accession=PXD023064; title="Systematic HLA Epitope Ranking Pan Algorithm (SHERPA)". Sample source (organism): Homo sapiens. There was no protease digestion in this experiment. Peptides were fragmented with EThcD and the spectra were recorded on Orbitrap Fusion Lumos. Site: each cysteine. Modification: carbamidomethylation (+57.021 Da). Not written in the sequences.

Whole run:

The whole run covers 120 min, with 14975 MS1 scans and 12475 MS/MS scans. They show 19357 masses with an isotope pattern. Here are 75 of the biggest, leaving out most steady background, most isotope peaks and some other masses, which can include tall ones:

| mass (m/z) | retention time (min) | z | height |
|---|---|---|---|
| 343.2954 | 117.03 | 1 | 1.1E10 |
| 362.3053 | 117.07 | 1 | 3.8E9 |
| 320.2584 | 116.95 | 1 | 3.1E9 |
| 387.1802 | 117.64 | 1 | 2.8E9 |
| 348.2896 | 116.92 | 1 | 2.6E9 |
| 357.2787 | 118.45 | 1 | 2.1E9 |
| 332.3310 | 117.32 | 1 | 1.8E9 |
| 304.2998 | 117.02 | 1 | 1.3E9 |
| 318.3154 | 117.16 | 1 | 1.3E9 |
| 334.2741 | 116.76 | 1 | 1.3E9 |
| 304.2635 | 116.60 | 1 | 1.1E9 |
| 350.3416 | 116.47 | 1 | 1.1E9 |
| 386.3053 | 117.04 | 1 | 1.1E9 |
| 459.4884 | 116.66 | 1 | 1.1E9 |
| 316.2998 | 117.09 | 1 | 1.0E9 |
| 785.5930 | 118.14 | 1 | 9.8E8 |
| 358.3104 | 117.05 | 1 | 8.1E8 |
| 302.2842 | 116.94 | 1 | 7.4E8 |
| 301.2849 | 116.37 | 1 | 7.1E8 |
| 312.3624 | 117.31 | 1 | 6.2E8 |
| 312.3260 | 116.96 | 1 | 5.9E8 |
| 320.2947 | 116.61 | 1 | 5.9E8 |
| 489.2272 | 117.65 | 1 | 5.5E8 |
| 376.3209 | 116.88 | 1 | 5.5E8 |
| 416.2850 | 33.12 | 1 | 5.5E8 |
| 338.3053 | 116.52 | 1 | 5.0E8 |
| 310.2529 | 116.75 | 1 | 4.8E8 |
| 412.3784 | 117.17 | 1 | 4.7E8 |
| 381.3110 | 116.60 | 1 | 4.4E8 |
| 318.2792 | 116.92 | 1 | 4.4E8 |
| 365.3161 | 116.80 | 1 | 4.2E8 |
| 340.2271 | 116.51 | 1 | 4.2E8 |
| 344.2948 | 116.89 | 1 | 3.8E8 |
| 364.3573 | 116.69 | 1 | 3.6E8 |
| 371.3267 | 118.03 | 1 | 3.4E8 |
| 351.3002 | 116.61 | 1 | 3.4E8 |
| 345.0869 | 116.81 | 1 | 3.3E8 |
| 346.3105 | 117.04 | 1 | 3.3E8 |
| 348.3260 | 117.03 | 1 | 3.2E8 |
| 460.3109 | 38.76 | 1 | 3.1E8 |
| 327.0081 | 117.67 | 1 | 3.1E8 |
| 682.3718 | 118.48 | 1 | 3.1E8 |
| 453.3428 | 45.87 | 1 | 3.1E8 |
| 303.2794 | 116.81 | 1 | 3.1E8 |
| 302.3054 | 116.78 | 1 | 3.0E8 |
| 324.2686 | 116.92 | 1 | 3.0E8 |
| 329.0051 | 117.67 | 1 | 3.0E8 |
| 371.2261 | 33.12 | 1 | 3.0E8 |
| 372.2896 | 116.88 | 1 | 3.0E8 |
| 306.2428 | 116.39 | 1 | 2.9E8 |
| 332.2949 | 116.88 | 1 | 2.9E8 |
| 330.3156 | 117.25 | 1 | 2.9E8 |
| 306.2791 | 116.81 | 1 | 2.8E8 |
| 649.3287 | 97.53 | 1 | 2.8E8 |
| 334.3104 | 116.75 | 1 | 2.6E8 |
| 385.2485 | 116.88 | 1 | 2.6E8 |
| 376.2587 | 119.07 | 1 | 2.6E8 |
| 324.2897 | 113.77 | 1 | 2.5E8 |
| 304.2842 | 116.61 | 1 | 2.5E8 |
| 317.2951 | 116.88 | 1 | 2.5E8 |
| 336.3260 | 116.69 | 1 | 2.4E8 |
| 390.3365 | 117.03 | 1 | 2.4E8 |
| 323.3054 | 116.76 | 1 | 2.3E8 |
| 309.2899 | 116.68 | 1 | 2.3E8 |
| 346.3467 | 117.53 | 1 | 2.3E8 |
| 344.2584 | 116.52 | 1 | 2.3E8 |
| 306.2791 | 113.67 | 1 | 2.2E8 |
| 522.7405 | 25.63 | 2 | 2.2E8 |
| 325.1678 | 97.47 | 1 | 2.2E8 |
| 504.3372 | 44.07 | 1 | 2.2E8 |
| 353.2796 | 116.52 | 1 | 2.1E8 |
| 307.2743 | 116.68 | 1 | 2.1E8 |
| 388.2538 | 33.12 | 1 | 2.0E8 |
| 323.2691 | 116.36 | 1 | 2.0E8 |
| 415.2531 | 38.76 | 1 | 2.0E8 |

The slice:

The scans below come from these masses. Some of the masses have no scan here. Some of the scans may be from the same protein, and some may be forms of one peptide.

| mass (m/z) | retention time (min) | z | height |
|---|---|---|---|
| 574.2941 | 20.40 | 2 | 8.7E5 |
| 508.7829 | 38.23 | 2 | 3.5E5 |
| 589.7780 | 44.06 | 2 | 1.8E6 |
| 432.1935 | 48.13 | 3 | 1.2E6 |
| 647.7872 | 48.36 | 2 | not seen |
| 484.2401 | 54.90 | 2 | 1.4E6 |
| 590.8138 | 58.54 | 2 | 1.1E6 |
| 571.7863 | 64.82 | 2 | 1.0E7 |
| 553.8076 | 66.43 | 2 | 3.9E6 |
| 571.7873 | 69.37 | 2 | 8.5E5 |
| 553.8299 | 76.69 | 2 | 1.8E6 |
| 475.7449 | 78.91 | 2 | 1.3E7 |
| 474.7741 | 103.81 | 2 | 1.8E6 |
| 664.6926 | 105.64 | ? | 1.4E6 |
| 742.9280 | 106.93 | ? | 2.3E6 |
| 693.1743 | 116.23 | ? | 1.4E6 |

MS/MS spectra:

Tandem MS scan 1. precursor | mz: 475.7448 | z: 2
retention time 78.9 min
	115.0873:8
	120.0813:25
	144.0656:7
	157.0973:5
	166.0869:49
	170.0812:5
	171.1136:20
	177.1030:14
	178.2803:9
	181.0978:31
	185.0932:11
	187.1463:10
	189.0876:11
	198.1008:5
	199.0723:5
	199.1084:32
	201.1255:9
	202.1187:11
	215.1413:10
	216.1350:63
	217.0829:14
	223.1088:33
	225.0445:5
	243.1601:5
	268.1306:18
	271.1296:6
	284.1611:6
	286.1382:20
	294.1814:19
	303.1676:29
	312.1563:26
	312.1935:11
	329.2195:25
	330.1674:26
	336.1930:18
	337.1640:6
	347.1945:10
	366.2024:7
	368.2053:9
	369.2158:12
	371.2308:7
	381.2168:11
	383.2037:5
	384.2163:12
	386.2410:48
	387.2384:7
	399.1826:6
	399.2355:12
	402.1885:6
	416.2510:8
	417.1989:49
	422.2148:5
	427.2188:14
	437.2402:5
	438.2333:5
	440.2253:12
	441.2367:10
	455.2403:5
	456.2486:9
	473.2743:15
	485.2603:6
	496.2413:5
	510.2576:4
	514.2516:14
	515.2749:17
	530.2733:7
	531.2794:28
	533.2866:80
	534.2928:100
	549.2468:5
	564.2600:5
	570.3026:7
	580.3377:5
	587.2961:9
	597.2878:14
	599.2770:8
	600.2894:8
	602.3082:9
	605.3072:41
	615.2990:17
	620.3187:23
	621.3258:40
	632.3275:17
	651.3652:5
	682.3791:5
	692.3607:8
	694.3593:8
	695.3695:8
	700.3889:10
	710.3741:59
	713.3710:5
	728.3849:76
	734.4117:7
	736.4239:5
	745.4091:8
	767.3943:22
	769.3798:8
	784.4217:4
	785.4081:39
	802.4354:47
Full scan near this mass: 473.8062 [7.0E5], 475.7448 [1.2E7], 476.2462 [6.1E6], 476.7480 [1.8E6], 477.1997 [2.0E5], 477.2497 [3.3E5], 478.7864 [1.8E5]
Fragment ions: 166.0869 is y1 +F; 223.1088 is y2 +G; 336.1930 is y3 +L; 437.2402 is y4 +T; 534.2928 is y5 +P; 621.3258 is y6 +S; 734.4117 is y7 +I; 605.3072 is z6; 217.0829 is b2 +DT; 330.1674 is b3 +I; 417.1989 is b4 +S; 514.2516 is b5 +P; 615.2990 is b6 +T; 728.3849 is b7 +L; 785.4081 is b8 +G; 347.1945 is c3 +DTI; 531.2794 is c5 +SP; 632.3275 is c6 +T; 745.4091 is c7 +L; 802.4354 is c8 +G; 199.0723 is b2-H2O; 312.1563 is b3-H2O; 496.2413 is b5-H2O; 597.2878 is b6-H2O; 710.3741 is b7-H2O; 767.3943 is b8-H2O; 530.2733 is c5-H; 189.0876 is a2; 700.3889 is a7; 157.0973 is int SP-CO; 171.1136 is int LG; 181.0978 is int PT-H2O; 185.0932 is int SP; 187.1463 is int TI-CO; 199.1084 is int PT; 201.1255 is int IS; 215.1413 is int TI; 268.1306 is int SPT-H2O; 286.1382 is int SPT; 294.1814 is int PTL-H2O; 312.1935 is int PTL; 369.2158 is int PTLG; 120.0813 is imm. F
Possible identities:
- DTISPTLGF	0.99

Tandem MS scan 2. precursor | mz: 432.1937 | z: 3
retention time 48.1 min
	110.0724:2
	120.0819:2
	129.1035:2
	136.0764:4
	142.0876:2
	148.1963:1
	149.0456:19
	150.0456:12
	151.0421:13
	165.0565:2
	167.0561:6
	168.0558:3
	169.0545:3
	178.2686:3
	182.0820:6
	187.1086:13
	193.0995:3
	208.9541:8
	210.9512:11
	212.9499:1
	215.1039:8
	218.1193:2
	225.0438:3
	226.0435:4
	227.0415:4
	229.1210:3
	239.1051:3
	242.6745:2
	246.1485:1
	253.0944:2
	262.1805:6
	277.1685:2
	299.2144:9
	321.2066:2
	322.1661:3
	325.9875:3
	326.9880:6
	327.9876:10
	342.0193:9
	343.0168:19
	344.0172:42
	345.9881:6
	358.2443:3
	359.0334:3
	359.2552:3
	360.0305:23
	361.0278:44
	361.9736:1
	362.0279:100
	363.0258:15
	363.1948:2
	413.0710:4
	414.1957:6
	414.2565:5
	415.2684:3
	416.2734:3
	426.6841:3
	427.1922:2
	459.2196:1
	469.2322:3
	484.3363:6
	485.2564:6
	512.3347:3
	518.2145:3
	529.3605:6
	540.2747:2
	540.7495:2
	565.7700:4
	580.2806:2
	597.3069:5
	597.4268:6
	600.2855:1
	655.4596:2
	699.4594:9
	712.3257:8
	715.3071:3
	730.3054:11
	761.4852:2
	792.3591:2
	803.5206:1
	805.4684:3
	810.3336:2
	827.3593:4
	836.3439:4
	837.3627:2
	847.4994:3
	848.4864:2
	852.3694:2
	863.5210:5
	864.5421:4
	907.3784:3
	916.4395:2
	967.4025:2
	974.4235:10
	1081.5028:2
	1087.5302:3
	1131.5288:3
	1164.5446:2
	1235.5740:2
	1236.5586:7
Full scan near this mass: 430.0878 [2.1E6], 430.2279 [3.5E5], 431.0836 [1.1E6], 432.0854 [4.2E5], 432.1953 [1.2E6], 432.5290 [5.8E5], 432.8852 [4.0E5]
Fragment ions: 182.0820 is y1 +Y; 485.2564 is y3 +FR; 600.2855 is y4 +D; 715.3071 is y5 +D; 852.3694 is y6 +H; 426.6841 is y6++; 967.4025 is y7 +D; 540.7495 is y8++ +I; 322.1661 is z2 +RY; 469.2322 is z3 +F; 836.3439 is z6 +HDD; 215.1039 is b2 +DV; 580.2806 is b5 +IDH; 810.3336 is b7 +DD; 597.3069 is c5; 712.3257 is c6 +D; 827.3593 is c7 +D; 974.4235 is c8 +F; 565.7700 is c9++ +R; 837.3627 is z6+H; 1164.5446 is z9+H; 187.1086 is a2; 110.0724 is imm. H; 120.0819 is imm. F; 136.0764 is imm. Y
Possible identities:
- DVIDHDDFRY	0.99

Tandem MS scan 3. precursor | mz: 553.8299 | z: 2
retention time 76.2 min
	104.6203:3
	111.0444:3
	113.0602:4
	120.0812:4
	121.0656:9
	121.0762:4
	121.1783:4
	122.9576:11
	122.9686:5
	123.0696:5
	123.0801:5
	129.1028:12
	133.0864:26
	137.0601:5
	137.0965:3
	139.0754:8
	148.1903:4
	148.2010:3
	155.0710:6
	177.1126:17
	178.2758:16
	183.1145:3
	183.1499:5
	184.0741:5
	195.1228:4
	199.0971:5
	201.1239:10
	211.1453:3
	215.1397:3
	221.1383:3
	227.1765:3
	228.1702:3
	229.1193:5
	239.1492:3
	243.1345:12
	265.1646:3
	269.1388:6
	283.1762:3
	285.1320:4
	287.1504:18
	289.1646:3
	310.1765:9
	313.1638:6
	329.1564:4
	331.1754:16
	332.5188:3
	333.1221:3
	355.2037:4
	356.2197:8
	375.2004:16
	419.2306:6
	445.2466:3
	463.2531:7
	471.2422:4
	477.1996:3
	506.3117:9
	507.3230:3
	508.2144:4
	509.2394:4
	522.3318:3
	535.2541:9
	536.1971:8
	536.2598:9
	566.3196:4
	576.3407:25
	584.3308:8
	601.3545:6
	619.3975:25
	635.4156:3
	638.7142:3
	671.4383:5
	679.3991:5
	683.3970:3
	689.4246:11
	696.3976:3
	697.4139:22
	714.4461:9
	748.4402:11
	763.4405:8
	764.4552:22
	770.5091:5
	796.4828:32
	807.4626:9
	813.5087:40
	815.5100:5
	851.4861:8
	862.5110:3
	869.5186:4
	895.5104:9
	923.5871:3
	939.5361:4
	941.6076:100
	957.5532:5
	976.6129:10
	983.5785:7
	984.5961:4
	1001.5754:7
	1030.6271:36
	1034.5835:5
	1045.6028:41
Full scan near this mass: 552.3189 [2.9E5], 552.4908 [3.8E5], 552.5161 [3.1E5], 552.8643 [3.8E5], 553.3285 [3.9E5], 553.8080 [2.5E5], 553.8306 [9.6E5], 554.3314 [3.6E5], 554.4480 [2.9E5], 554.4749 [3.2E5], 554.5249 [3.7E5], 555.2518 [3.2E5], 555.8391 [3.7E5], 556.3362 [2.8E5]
Fragment ions: 310.1765 is y2 +KY; 522.3318 is y4 +LV; 635.4156 is y5 +I; 764.4552 is y6 +E; 506.3117 is z4; 619.3975 is z5 +I; 748.4402 is z6 +E; 507.3230 is z4+H; 601.3545 is c5-H; 714.4461 is c6-H; 813.5087 is c7-H; 941.6076 is c8-H
Possible identities:
- VSREILVKY	0.65

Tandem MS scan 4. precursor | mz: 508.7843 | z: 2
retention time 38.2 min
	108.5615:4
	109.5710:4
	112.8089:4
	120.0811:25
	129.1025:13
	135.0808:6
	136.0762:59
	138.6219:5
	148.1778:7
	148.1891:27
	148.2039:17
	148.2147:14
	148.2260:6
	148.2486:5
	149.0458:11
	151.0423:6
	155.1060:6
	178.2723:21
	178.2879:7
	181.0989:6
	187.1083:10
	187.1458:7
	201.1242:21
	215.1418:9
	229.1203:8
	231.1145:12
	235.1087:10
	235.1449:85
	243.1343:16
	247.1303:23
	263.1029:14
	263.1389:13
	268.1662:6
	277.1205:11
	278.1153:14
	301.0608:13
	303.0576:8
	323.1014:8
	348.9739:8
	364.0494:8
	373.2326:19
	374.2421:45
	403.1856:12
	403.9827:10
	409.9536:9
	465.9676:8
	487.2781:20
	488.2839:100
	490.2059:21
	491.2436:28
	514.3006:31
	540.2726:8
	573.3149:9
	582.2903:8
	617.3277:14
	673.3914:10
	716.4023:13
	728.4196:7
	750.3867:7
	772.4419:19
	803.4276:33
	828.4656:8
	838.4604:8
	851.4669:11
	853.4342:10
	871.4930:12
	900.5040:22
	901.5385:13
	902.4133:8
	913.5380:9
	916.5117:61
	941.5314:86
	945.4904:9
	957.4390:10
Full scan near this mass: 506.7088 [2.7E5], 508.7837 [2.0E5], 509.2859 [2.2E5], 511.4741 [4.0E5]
Fragment ions: 772.4419 is z7; 871.4930 is z8 +V; 229.1203 is b2 +EV; 374.2421 is c3 +EVK; 488.2839 is c4 +N; 617.3277 is c5 +E; 716.4023 is c6 +V; 803.4276 is c7 +S; 916.5117 is c8 +L; 582.2903 is b5-H2O; 373.2326 is c3-H; 487.2781 is c4-H; 201.1242 is a2
Possible identities:
- EVKNEVSLV	0.99

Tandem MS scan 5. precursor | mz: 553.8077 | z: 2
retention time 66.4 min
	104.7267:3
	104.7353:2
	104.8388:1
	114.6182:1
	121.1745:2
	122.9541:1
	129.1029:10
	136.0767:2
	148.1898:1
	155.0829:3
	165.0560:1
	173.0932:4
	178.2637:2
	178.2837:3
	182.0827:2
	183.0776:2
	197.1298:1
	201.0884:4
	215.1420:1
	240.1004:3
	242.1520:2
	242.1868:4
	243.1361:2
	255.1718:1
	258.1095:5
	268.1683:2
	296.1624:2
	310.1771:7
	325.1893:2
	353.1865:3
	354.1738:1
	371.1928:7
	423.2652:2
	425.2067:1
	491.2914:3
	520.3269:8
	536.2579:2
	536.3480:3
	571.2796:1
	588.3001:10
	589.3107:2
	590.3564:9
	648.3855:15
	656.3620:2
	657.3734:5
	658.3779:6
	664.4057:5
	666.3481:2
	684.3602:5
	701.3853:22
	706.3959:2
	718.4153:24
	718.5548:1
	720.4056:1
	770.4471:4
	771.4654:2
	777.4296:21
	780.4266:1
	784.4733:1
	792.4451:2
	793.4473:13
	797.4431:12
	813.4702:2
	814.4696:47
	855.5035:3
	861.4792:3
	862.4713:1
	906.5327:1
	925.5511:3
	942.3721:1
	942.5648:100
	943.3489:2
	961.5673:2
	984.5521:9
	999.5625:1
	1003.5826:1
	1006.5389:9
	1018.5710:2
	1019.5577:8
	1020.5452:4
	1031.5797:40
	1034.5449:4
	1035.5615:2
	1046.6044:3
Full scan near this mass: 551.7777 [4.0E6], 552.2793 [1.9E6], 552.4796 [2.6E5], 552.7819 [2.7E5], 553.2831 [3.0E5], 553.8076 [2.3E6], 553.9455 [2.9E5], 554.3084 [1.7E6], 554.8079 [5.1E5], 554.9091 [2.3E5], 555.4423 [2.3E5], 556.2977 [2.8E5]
Fragment ions: 182.0827 is y1 +Y; 310.1771 is y2 +K; 423.2652 is y3 +L; 536.3480 is y4 +I; 664.4057 is y5 +Q; 793.4473 is y6 +E; 906.5327 is y7 +I; 520.3269 is z4; 648.3855 is z5 +Q; 777.4296 is z6 +E; 201.0884 is b2 +EA; 571.2796 is b5 +IEQ; 684.3602 is b6 +I; 797.4431 is b7 +L; 588.3001 is c5; 701.3853 is c6 +I; 814.4696 is c7 +L; 942.5648 is c8 +K; 183.0776 is b2-H2O; 296.1624 is b3-H2O; 425.2067 is b4-H2O; 666.3481 is b6-H2O; 173.0932 is a2; 656.3620 is a6; 215.1420 is int IE-CO; 240.1004 is int EQ-H2O; 242.1520 is int QI; 242.1868 is int LK; 243.1361 is int IE; 258.1095 is int EQ; 371.1928 is int IEQ; 136.0767 is imm. Y
Possible identities:
- EAIEQILKY	0.90

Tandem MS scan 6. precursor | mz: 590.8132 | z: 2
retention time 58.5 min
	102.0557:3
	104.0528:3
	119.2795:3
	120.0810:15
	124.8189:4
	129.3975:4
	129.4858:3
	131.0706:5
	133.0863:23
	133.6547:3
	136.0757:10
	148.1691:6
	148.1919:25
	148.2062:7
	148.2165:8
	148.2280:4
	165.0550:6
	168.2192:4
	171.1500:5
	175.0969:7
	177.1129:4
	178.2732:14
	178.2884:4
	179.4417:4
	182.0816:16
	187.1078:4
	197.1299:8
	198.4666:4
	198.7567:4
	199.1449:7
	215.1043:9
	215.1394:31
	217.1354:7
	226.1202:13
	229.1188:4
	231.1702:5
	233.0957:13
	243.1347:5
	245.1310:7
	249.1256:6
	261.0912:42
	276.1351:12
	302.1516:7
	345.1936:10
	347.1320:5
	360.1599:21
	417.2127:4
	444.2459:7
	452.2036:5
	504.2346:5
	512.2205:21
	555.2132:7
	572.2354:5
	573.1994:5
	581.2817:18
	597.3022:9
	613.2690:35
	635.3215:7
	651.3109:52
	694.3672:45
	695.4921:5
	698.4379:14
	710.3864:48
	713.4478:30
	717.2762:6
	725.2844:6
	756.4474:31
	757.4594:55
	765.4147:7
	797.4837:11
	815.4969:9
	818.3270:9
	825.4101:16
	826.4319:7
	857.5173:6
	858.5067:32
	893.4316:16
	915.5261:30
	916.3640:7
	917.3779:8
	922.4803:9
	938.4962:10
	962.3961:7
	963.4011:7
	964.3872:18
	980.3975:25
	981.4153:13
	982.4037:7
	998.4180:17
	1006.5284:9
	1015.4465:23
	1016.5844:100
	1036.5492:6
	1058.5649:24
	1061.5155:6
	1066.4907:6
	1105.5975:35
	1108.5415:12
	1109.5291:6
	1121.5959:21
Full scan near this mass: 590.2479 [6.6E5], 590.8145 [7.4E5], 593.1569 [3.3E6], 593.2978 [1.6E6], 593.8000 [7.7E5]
Fragment ions: 182.0816 is y1 +Y; 597.3022 is y5; 710.3864 is y6 +L; 938.4962 is y8 +DI; 581.2817 is z5; 694.3672 is z6 +L; 922.4803 is z8 +DI; 243.1347 is b2 +LE; 757.4594 is c6; 858.5067 is c7 +T; 1016.5844 is c9 +TG; 756.4474 is c6-H; 215.1394 is a2; 102.0557 is imm. E; 136.0757 is imm. Y
Possible identities:
- LEDILRTTGY	0.90
- LEIDLRTTGY	0.05
These differ by one swap of neighbours.

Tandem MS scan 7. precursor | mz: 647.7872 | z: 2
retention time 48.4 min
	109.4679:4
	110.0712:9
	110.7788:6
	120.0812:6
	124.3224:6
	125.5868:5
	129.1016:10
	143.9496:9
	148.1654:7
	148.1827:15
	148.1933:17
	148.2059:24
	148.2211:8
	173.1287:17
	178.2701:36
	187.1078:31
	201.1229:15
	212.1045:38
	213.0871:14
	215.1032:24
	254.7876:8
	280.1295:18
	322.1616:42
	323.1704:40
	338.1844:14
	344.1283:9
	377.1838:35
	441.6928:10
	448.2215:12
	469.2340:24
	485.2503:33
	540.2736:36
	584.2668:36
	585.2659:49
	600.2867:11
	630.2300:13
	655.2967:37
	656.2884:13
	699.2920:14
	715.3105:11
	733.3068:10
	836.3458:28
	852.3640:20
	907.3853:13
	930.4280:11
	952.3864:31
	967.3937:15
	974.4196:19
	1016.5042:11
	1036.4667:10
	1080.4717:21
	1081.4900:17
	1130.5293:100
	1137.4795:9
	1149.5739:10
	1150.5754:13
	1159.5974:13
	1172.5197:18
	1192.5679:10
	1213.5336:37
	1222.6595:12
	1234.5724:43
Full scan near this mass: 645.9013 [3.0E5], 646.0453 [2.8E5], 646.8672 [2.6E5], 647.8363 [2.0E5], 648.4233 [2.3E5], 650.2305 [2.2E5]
Same neutral mass as scan 2, at another charge and at about the same time. Shared peaks include that scan's y3, y4, y5, y6, y7, z2, z3 and z6.
Fragment ions: 338.1844 is y2 +RY; 485.2503 is y3 +F; 600.2867 is y4 +D; 715.3105 is y5 +D; 852.3640 is y6 +H; 967.3937 is y7 +D; 1080.4717 is y8 +I; 322.1616 is z2 +RY; 469.2340 is z3 +F; 584.2668 is z4 +D; 699.2920 is z5 +D; 836.3458 is z6 +H; 215.1032 is b2 +DV; 974.4196 is c8; 1130.5293 is c9 +R; 323.1704 is z2+H; 585.2659 is z4+H; 952.3864 is z7+H; 187.1078 is a2; 110.0712 is imm. H; 120.0812 is imm. F
Possible identities:
- DVIDHDDFRY	0.99

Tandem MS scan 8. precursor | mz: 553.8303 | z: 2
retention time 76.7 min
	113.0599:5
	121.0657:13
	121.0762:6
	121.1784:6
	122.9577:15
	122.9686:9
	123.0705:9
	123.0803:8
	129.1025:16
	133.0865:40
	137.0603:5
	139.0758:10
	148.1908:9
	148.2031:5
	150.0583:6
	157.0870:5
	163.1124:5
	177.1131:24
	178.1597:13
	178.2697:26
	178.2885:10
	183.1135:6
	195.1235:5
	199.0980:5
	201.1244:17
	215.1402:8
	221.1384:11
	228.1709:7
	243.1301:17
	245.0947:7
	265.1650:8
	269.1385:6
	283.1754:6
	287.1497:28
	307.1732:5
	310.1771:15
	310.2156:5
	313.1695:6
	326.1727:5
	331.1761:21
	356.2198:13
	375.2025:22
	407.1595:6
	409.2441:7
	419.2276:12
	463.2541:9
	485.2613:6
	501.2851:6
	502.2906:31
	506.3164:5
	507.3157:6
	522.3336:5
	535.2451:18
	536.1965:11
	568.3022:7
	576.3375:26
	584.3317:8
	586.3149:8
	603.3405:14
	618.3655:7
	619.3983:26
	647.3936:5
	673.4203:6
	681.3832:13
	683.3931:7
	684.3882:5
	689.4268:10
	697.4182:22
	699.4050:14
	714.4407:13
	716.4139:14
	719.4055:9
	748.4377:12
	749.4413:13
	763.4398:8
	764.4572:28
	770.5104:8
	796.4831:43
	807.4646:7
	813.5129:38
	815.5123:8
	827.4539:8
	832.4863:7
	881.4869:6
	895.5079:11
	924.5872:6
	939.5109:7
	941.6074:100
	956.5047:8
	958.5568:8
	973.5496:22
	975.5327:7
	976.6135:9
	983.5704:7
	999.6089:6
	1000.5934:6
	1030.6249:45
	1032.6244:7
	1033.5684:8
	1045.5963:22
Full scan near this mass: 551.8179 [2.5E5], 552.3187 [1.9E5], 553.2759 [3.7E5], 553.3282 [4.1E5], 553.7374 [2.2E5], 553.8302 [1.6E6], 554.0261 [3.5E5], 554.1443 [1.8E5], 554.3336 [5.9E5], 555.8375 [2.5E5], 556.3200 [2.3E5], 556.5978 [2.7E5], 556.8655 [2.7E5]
Fragment ions: 310.1771 is y2 +KY; 409.2441 is y3 +V; 522.3336 is y4 +L; 764.4572 is y6 +EI; 506.3164 is z4; 619.3983 is z5 +I; 748.4377 is z6 +E; 507.3157 is z4+H; 749.4413 is z6+H; 568.3022 is b5-NH3; 681.3832 is b6-NH3; 714.4407 is c6-H; 813.5129 is c7-H; 941.6074 is c8-H
Possible identities:
- VSREILVKY	0.90

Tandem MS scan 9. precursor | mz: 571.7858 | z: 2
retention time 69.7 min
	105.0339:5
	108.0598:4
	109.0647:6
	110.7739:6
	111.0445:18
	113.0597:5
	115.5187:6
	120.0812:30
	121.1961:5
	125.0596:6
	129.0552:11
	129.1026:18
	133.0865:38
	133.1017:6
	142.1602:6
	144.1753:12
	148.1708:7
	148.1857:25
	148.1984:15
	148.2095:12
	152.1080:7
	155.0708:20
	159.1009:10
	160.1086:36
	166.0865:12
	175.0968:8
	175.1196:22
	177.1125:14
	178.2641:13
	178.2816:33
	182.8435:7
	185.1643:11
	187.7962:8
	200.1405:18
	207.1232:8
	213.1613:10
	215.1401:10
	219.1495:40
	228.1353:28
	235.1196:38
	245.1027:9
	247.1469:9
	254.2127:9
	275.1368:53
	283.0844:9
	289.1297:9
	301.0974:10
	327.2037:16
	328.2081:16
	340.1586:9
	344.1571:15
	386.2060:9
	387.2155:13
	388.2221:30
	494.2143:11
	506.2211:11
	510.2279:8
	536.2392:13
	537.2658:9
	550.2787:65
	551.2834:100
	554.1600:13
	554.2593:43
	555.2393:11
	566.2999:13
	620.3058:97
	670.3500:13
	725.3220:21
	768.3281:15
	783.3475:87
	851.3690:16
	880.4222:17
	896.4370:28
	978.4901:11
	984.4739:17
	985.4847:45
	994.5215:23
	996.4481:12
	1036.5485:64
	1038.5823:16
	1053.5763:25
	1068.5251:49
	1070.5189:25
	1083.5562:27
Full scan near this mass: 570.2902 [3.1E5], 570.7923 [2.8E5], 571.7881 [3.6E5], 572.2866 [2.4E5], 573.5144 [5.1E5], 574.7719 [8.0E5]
Fragment ions: 175.1196 is y1 +R; 566.2999 is y4 +YLD; 783.3475 is y6 +GC; 896.4370 is y7 +I; 159.1009 is z1 +R; 387.2155 is z3 +LD; 550.2787 is z4 +Y; 880.4222 is z7 +IGC; 247.1469 is b2 +FV; 985.4847 is c8; 386.2060 is y3-NH3; 275.1368 is y4-NH3++; 978.4901 is y8-NH3; 388.2221 is z3+H; 551.2834 is z4+H; 219.1495 is a2; 494.2143 is int IGCY; 120.0812 is imm. F
Possible identities:
- FVIGCYLDR	0.99

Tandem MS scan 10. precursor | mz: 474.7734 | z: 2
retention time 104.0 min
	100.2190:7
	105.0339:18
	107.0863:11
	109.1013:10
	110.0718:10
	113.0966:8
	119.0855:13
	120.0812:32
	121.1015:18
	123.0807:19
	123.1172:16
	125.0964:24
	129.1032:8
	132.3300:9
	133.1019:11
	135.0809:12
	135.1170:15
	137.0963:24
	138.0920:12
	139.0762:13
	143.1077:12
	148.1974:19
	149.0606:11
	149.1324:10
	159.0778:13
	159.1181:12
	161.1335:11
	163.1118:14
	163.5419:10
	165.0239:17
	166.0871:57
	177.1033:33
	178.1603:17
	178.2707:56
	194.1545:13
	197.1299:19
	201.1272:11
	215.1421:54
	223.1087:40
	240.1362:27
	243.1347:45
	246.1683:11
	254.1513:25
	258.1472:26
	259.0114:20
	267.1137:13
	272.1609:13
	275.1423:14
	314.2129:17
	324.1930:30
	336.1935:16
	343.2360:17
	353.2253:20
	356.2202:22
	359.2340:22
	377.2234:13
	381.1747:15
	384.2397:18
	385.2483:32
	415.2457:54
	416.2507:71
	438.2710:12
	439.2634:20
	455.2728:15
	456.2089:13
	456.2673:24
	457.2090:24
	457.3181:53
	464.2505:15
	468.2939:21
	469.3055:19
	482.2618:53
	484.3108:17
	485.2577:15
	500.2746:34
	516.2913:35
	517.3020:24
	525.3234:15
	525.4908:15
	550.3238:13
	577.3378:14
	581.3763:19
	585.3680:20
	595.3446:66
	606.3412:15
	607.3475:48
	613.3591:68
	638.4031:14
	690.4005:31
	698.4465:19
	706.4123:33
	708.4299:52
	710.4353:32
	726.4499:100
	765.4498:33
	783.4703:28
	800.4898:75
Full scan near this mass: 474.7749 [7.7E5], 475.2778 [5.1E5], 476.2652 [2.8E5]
Fragment ions: 166.0871 is y1 +F; 223.1087 is y2 +G; 336.1935 is y3 +L; 550.3238 is y5 +TL; 607.3475 is y6 +G; 706.4123 is y7 +V; 690.4005 is z7; 243.1347 is b2 +EI; 500.2746 is b5 +VGT; 613.3591 is b6 +L; 726.4499 is b7 +L; 783.4703 is b8 +G; 359.2340 is c3 +EIV; 416.2507 is c4 +G; 517.3020 is c5 +T; 800.4898 is c8 +LLG; 324.1930 is b3-H2O; 482.2618 is b5-H2O; 595.3446 is b6-H2O; 708.4299 is b7-H2O; 765.4498 is b8-H2O; 415.2457 is c4-H; 516.2913 is c5-H; 215.1421 is a2; 314.2129 is a3; 585.3680 is a6; 698.4465 is a7; 159.0778 is int GT; 240.1362 is int VGT-H2O; 254.1513 is int GTL-H2O; 258.1472 is int VGT; 272.1609 is int GTL; 385.2483 is int GTLL; 120.0812 is imm. F
Possible identities:
- EIVGTLLGF	0.99

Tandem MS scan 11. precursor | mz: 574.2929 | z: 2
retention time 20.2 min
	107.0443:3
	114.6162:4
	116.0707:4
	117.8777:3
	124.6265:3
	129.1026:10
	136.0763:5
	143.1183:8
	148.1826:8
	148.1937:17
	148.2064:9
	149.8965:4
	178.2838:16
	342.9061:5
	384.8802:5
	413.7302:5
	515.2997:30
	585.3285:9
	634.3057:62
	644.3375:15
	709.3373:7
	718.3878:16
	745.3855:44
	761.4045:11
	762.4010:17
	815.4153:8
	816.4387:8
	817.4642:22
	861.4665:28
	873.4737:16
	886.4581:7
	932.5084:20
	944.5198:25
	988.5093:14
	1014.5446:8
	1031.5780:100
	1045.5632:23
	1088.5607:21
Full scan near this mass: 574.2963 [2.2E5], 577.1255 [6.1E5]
Fragment ions: 761.4045 is y7; 515.2997 is z5; 644.3375 is z6 +E; 873.4737 is z8 +KT; 988.5093 is z9 +D; 745.3855 is b6; 1014.5446 is b9 +VAV; 634.3057 is c5; 762.4010 is c6 +K; 861.4665 is c7 +V; 932.5084 is c8 +A; 1031.5780 is c9 +V; 116.0707 is a1
Possible identities:
- [+42.0106]-TDKTEKVAVD	0.99

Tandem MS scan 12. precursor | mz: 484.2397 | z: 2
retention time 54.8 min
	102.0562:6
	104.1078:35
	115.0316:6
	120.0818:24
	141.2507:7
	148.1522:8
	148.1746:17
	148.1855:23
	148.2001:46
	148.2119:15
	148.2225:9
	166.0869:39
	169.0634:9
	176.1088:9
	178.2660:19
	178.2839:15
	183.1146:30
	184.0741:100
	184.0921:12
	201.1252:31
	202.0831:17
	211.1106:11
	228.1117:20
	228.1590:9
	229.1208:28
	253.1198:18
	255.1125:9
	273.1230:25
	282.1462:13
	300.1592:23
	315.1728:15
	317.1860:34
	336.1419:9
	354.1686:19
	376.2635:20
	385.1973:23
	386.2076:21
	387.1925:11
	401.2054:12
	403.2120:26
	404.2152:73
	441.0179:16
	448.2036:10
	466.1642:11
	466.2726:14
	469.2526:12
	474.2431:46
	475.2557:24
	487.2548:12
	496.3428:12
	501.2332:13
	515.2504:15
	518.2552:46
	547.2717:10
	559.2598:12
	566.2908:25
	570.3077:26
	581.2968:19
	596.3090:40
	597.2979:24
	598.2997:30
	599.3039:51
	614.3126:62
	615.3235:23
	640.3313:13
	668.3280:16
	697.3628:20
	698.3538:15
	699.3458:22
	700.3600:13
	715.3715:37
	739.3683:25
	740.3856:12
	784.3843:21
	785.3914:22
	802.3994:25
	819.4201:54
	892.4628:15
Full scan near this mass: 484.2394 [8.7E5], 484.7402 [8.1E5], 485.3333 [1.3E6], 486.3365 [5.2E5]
Fragment ions: 166.0869 is y1 +F; 253.1198 is y2 +S; 354.1686 is y3 +T; 581.2968 is y5 +NI; 668.3280 is y6 +S; 739.3683 is y7 +A; 229.1208 is b2 +EV; 300.1592 is b3 +A; 387.1925 is b4 +S; 501.2332 is b5 +N; 614.3126 is b6 +I; 715.3715 is b7 +T; 802.3994 is b8 +S; 317.1860 is c3 +EVA; 404.2152 is c4 +S; 518.2552 is c5 +N; 819.4201 is c8 +ITS; 211.1106 is b2-H2O; 282.1462 is b3-H2O; 596.3090 is b6-H2O; 597.2979 is b6-NH3; 697.3628 is b7-H2O; 698.3538 is b7-NH3; 784.3843 is b8-H2O; 403.2120 is c4-H; 102.0562 is a1; 201.1252 is a2; 184.0741 is int SN-H2O; 202.0831 is int SN; 255.1125 is int ASN-H2O; 273.1230 is int ASN; 386.2076 is int ASNI; 120.0818 is imm. F
Possible identities:
- EVASNITSF	0.99

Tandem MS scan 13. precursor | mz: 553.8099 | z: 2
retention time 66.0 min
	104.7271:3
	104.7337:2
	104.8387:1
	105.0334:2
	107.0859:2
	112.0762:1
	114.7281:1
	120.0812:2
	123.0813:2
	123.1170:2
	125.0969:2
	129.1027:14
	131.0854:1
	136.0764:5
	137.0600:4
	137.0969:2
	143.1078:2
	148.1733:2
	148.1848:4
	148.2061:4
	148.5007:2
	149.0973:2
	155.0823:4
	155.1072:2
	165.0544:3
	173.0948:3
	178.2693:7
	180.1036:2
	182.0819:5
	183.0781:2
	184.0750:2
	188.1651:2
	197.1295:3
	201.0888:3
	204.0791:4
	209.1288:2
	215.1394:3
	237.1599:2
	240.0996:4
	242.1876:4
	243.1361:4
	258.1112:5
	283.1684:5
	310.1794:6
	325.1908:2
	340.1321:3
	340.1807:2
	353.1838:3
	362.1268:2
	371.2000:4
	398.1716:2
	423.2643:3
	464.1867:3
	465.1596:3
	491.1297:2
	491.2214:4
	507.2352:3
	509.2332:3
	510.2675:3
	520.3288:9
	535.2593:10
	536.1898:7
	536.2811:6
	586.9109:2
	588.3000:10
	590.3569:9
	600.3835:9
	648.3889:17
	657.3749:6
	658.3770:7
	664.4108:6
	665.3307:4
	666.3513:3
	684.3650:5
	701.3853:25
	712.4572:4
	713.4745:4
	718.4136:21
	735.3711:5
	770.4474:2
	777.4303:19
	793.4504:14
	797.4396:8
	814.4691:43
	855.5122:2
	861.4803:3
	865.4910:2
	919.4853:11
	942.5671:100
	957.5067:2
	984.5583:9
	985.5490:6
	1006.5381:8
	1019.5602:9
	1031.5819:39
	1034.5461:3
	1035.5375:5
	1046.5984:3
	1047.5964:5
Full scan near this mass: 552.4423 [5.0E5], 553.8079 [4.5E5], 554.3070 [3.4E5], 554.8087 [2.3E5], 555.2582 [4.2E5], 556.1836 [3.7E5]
Fragment ions: 182.0819 is y1 +Y; 310.1794 is y2 +K; 423.2643 is y3 +L; 664.4108 is y5 +QI; 793.4504 is y6 +E; 520.3288 is z4; 648.3889 is z5 +Q; 777.4303 is z6 +E; 201.0888 is b2 +EA; 684.3650 is b6; 797.4396 is b7 +L; 588.3000 is c5; 701.3853 is c6 +I; 814.4691 is c7 +L; 942.5671 is c8 +K; 183.0781 is b2-H2O; 666.3513 is b6-H2O; 173.0948 is a2; 215.1394 is int IE-CO; 240.0996 is int EQ-H2O; 242.1876 is int LK; 243.1361 is int IE; 258.1112 is int EQ; 136.0764 is imm. Y
Possible identities:
- EAIEQILKY	0.45
- ALEEQLLKY	0.40
More than one sequence is compatible with the scan.

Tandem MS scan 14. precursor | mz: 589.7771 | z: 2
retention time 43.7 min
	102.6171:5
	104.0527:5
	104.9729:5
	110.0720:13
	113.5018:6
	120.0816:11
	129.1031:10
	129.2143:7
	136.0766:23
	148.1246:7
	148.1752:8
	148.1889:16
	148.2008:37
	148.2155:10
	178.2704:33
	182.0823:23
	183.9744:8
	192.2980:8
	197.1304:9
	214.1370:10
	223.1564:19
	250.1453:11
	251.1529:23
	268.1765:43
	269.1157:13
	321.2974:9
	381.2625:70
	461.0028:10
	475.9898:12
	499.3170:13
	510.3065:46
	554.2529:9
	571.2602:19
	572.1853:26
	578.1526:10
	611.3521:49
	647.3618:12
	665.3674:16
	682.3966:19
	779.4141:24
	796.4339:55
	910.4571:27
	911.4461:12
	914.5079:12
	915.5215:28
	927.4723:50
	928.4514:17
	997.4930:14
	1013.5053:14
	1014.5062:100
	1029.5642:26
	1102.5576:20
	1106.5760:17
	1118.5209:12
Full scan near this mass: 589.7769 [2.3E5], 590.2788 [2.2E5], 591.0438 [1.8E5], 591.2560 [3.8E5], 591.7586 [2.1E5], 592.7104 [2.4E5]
Fragment ions: 182.0823 is y1 +Y; 269.1157 is y2 +S; 251.1529 is b2 +HI; 665.3674 is b6; 779.4141 is b7 +N; 910.4571 is b8 +M; 997.4930 is b9 +S; 268.1765 is c2 +HI; 381.2625 is c3 +I; 510.3065 is c4 +E; 611.3521 is c5 +T; 682.3966 is c6 +A; 796.4339 is c7 +N; 927.4723 is c8 +M; 1014.5062 is c9 +S; 647.3618 is b6-H2O; 1013.5053 is c9-H; 223.1564 is a2; 104.0527 is imm. M; 110.0720 is imm. H; 136.0766 is imm. Y
Possible identities:
- HIIETANMSY	0.99

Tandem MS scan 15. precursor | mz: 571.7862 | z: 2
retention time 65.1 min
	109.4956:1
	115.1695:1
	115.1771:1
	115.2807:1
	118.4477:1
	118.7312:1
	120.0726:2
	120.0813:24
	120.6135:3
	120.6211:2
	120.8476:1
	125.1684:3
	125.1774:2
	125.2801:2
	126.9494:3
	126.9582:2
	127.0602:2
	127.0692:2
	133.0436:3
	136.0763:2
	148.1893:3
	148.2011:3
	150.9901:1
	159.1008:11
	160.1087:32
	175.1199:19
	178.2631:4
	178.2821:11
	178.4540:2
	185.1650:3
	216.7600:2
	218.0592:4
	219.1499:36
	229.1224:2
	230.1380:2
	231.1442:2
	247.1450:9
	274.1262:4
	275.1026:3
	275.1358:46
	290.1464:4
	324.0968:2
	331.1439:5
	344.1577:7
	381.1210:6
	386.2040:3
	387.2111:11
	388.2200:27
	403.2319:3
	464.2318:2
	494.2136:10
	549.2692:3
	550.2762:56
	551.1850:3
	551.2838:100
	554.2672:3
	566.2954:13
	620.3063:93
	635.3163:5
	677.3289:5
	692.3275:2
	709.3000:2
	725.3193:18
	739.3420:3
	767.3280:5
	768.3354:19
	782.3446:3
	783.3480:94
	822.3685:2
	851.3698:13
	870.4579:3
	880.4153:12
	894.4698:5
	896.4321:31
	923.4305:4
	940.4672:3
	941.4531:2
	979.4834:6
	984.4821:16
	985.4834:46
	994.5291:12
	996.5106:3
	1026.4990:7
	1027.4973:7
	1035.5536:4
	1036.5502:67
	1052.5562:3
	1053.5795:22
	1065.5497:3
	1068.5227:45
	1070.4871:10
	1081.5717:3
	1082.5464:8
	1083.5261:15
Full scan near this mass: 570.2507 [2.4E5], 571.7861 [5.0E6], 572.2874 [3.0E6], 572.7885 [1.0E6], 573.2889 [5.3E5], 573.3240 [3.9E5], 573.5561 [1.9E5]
Same precursor as scan 9, but 5 min earlier. The peaks in common include scan 9's y1, y4, y6, y7, z1, z3, z4 and z7.
Fragment ions: 175.1199 is y1 +R; 290.1464 is y2 +D; 403.2319 is y3 +L; 566.2954 is y4 +Y; 783.3480 is y6 +GC; 896.4321 is y7 +I; 159.1008 is z1 +R; 274.1262 is z2 +D; 387.2111 is z3 +L; 550.2762 is z4 +Y; 767.3280 is z6 +GC; 880.4153 is z7 +I; 979.4834 is z8 +V; 247.1450 is b2 +FV; 870.4579 is c7; 985.4834 is c8 +D; 386.2040 is y3-NH3; 549.2692 is y4-NH3; 275.1358 is y4-NH3++; 709.3000 is y5-NH3; 388.2200 is z3+H; 551.2838 is z4+H; 768.3354 is z6+H; 984.4821 is c8-H; 219.1499 is a2; 331.1439 is int IGC; 381.1210 is int GCY; 120.0813 is imm. F; 133.0436 is imm. C(cam); 136.0763 is imm. Y
Possible identities:
- FVIGCYLDR	0.99

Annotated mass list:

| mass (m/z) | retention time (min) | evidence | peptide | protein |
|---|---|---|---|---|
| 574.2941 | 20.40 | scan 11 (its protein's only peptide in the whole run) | [+42.0106]-TDKTEKVAVD | CT45A1 (or a close relative) (rests on one peptide) |
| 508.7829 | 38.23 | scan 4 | EVKNEVSLV | ELP1 |
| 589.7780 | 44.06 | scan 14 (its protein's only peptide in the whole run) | HIIETANMSY | MT-ND5 (rests on one peptide) |
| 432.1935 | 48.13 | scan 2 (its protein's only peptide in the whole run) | DVIDHDDFRY | GALNT10 (rests on one peptide) |
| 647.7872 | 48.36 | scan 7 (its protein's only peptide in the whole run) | DVIDHDDFRY | GALNT10 (rests on one peptide) |
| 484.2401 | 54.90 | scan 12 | EVASNITSF | ELP1 |
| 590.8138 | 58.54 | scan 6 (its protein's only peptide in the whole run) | LEDILRTTGY | YTHDC2 (rests on one peptide) |
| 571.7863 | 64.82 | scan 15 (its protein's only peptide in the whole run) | FVIGCYLDR | NDUFB1 (rests on one peptide) |
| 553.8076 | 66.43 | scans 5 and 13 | EAIEQILKY | - |
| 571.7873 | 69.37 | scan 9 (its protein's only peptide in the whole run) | FVIGCYLDR | NDUFB1 (rests on one peptide) |
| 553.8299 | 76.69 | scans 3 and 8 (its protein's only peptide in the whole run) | VSREILVKY | SETD4 (rests on one peptide) |
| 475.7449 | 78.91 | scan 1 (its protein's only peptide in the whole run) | DTISPTLGF | ARL2 (rests on one peptide) |
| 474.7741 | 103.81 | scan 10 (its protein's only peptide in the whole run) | EIVGTLLGF | LSM5 (rests on one peptide) |
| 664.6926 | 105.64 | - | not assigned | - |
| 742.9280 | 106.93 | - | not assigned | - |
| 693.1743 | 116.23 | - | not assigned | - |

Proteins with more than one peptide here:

- Scans 4 and 12: 2 peptides of Elongator complex protein 1 (ELP1, O95163). These scans cover residues 50-58 and 636-644 of its 1332 residues.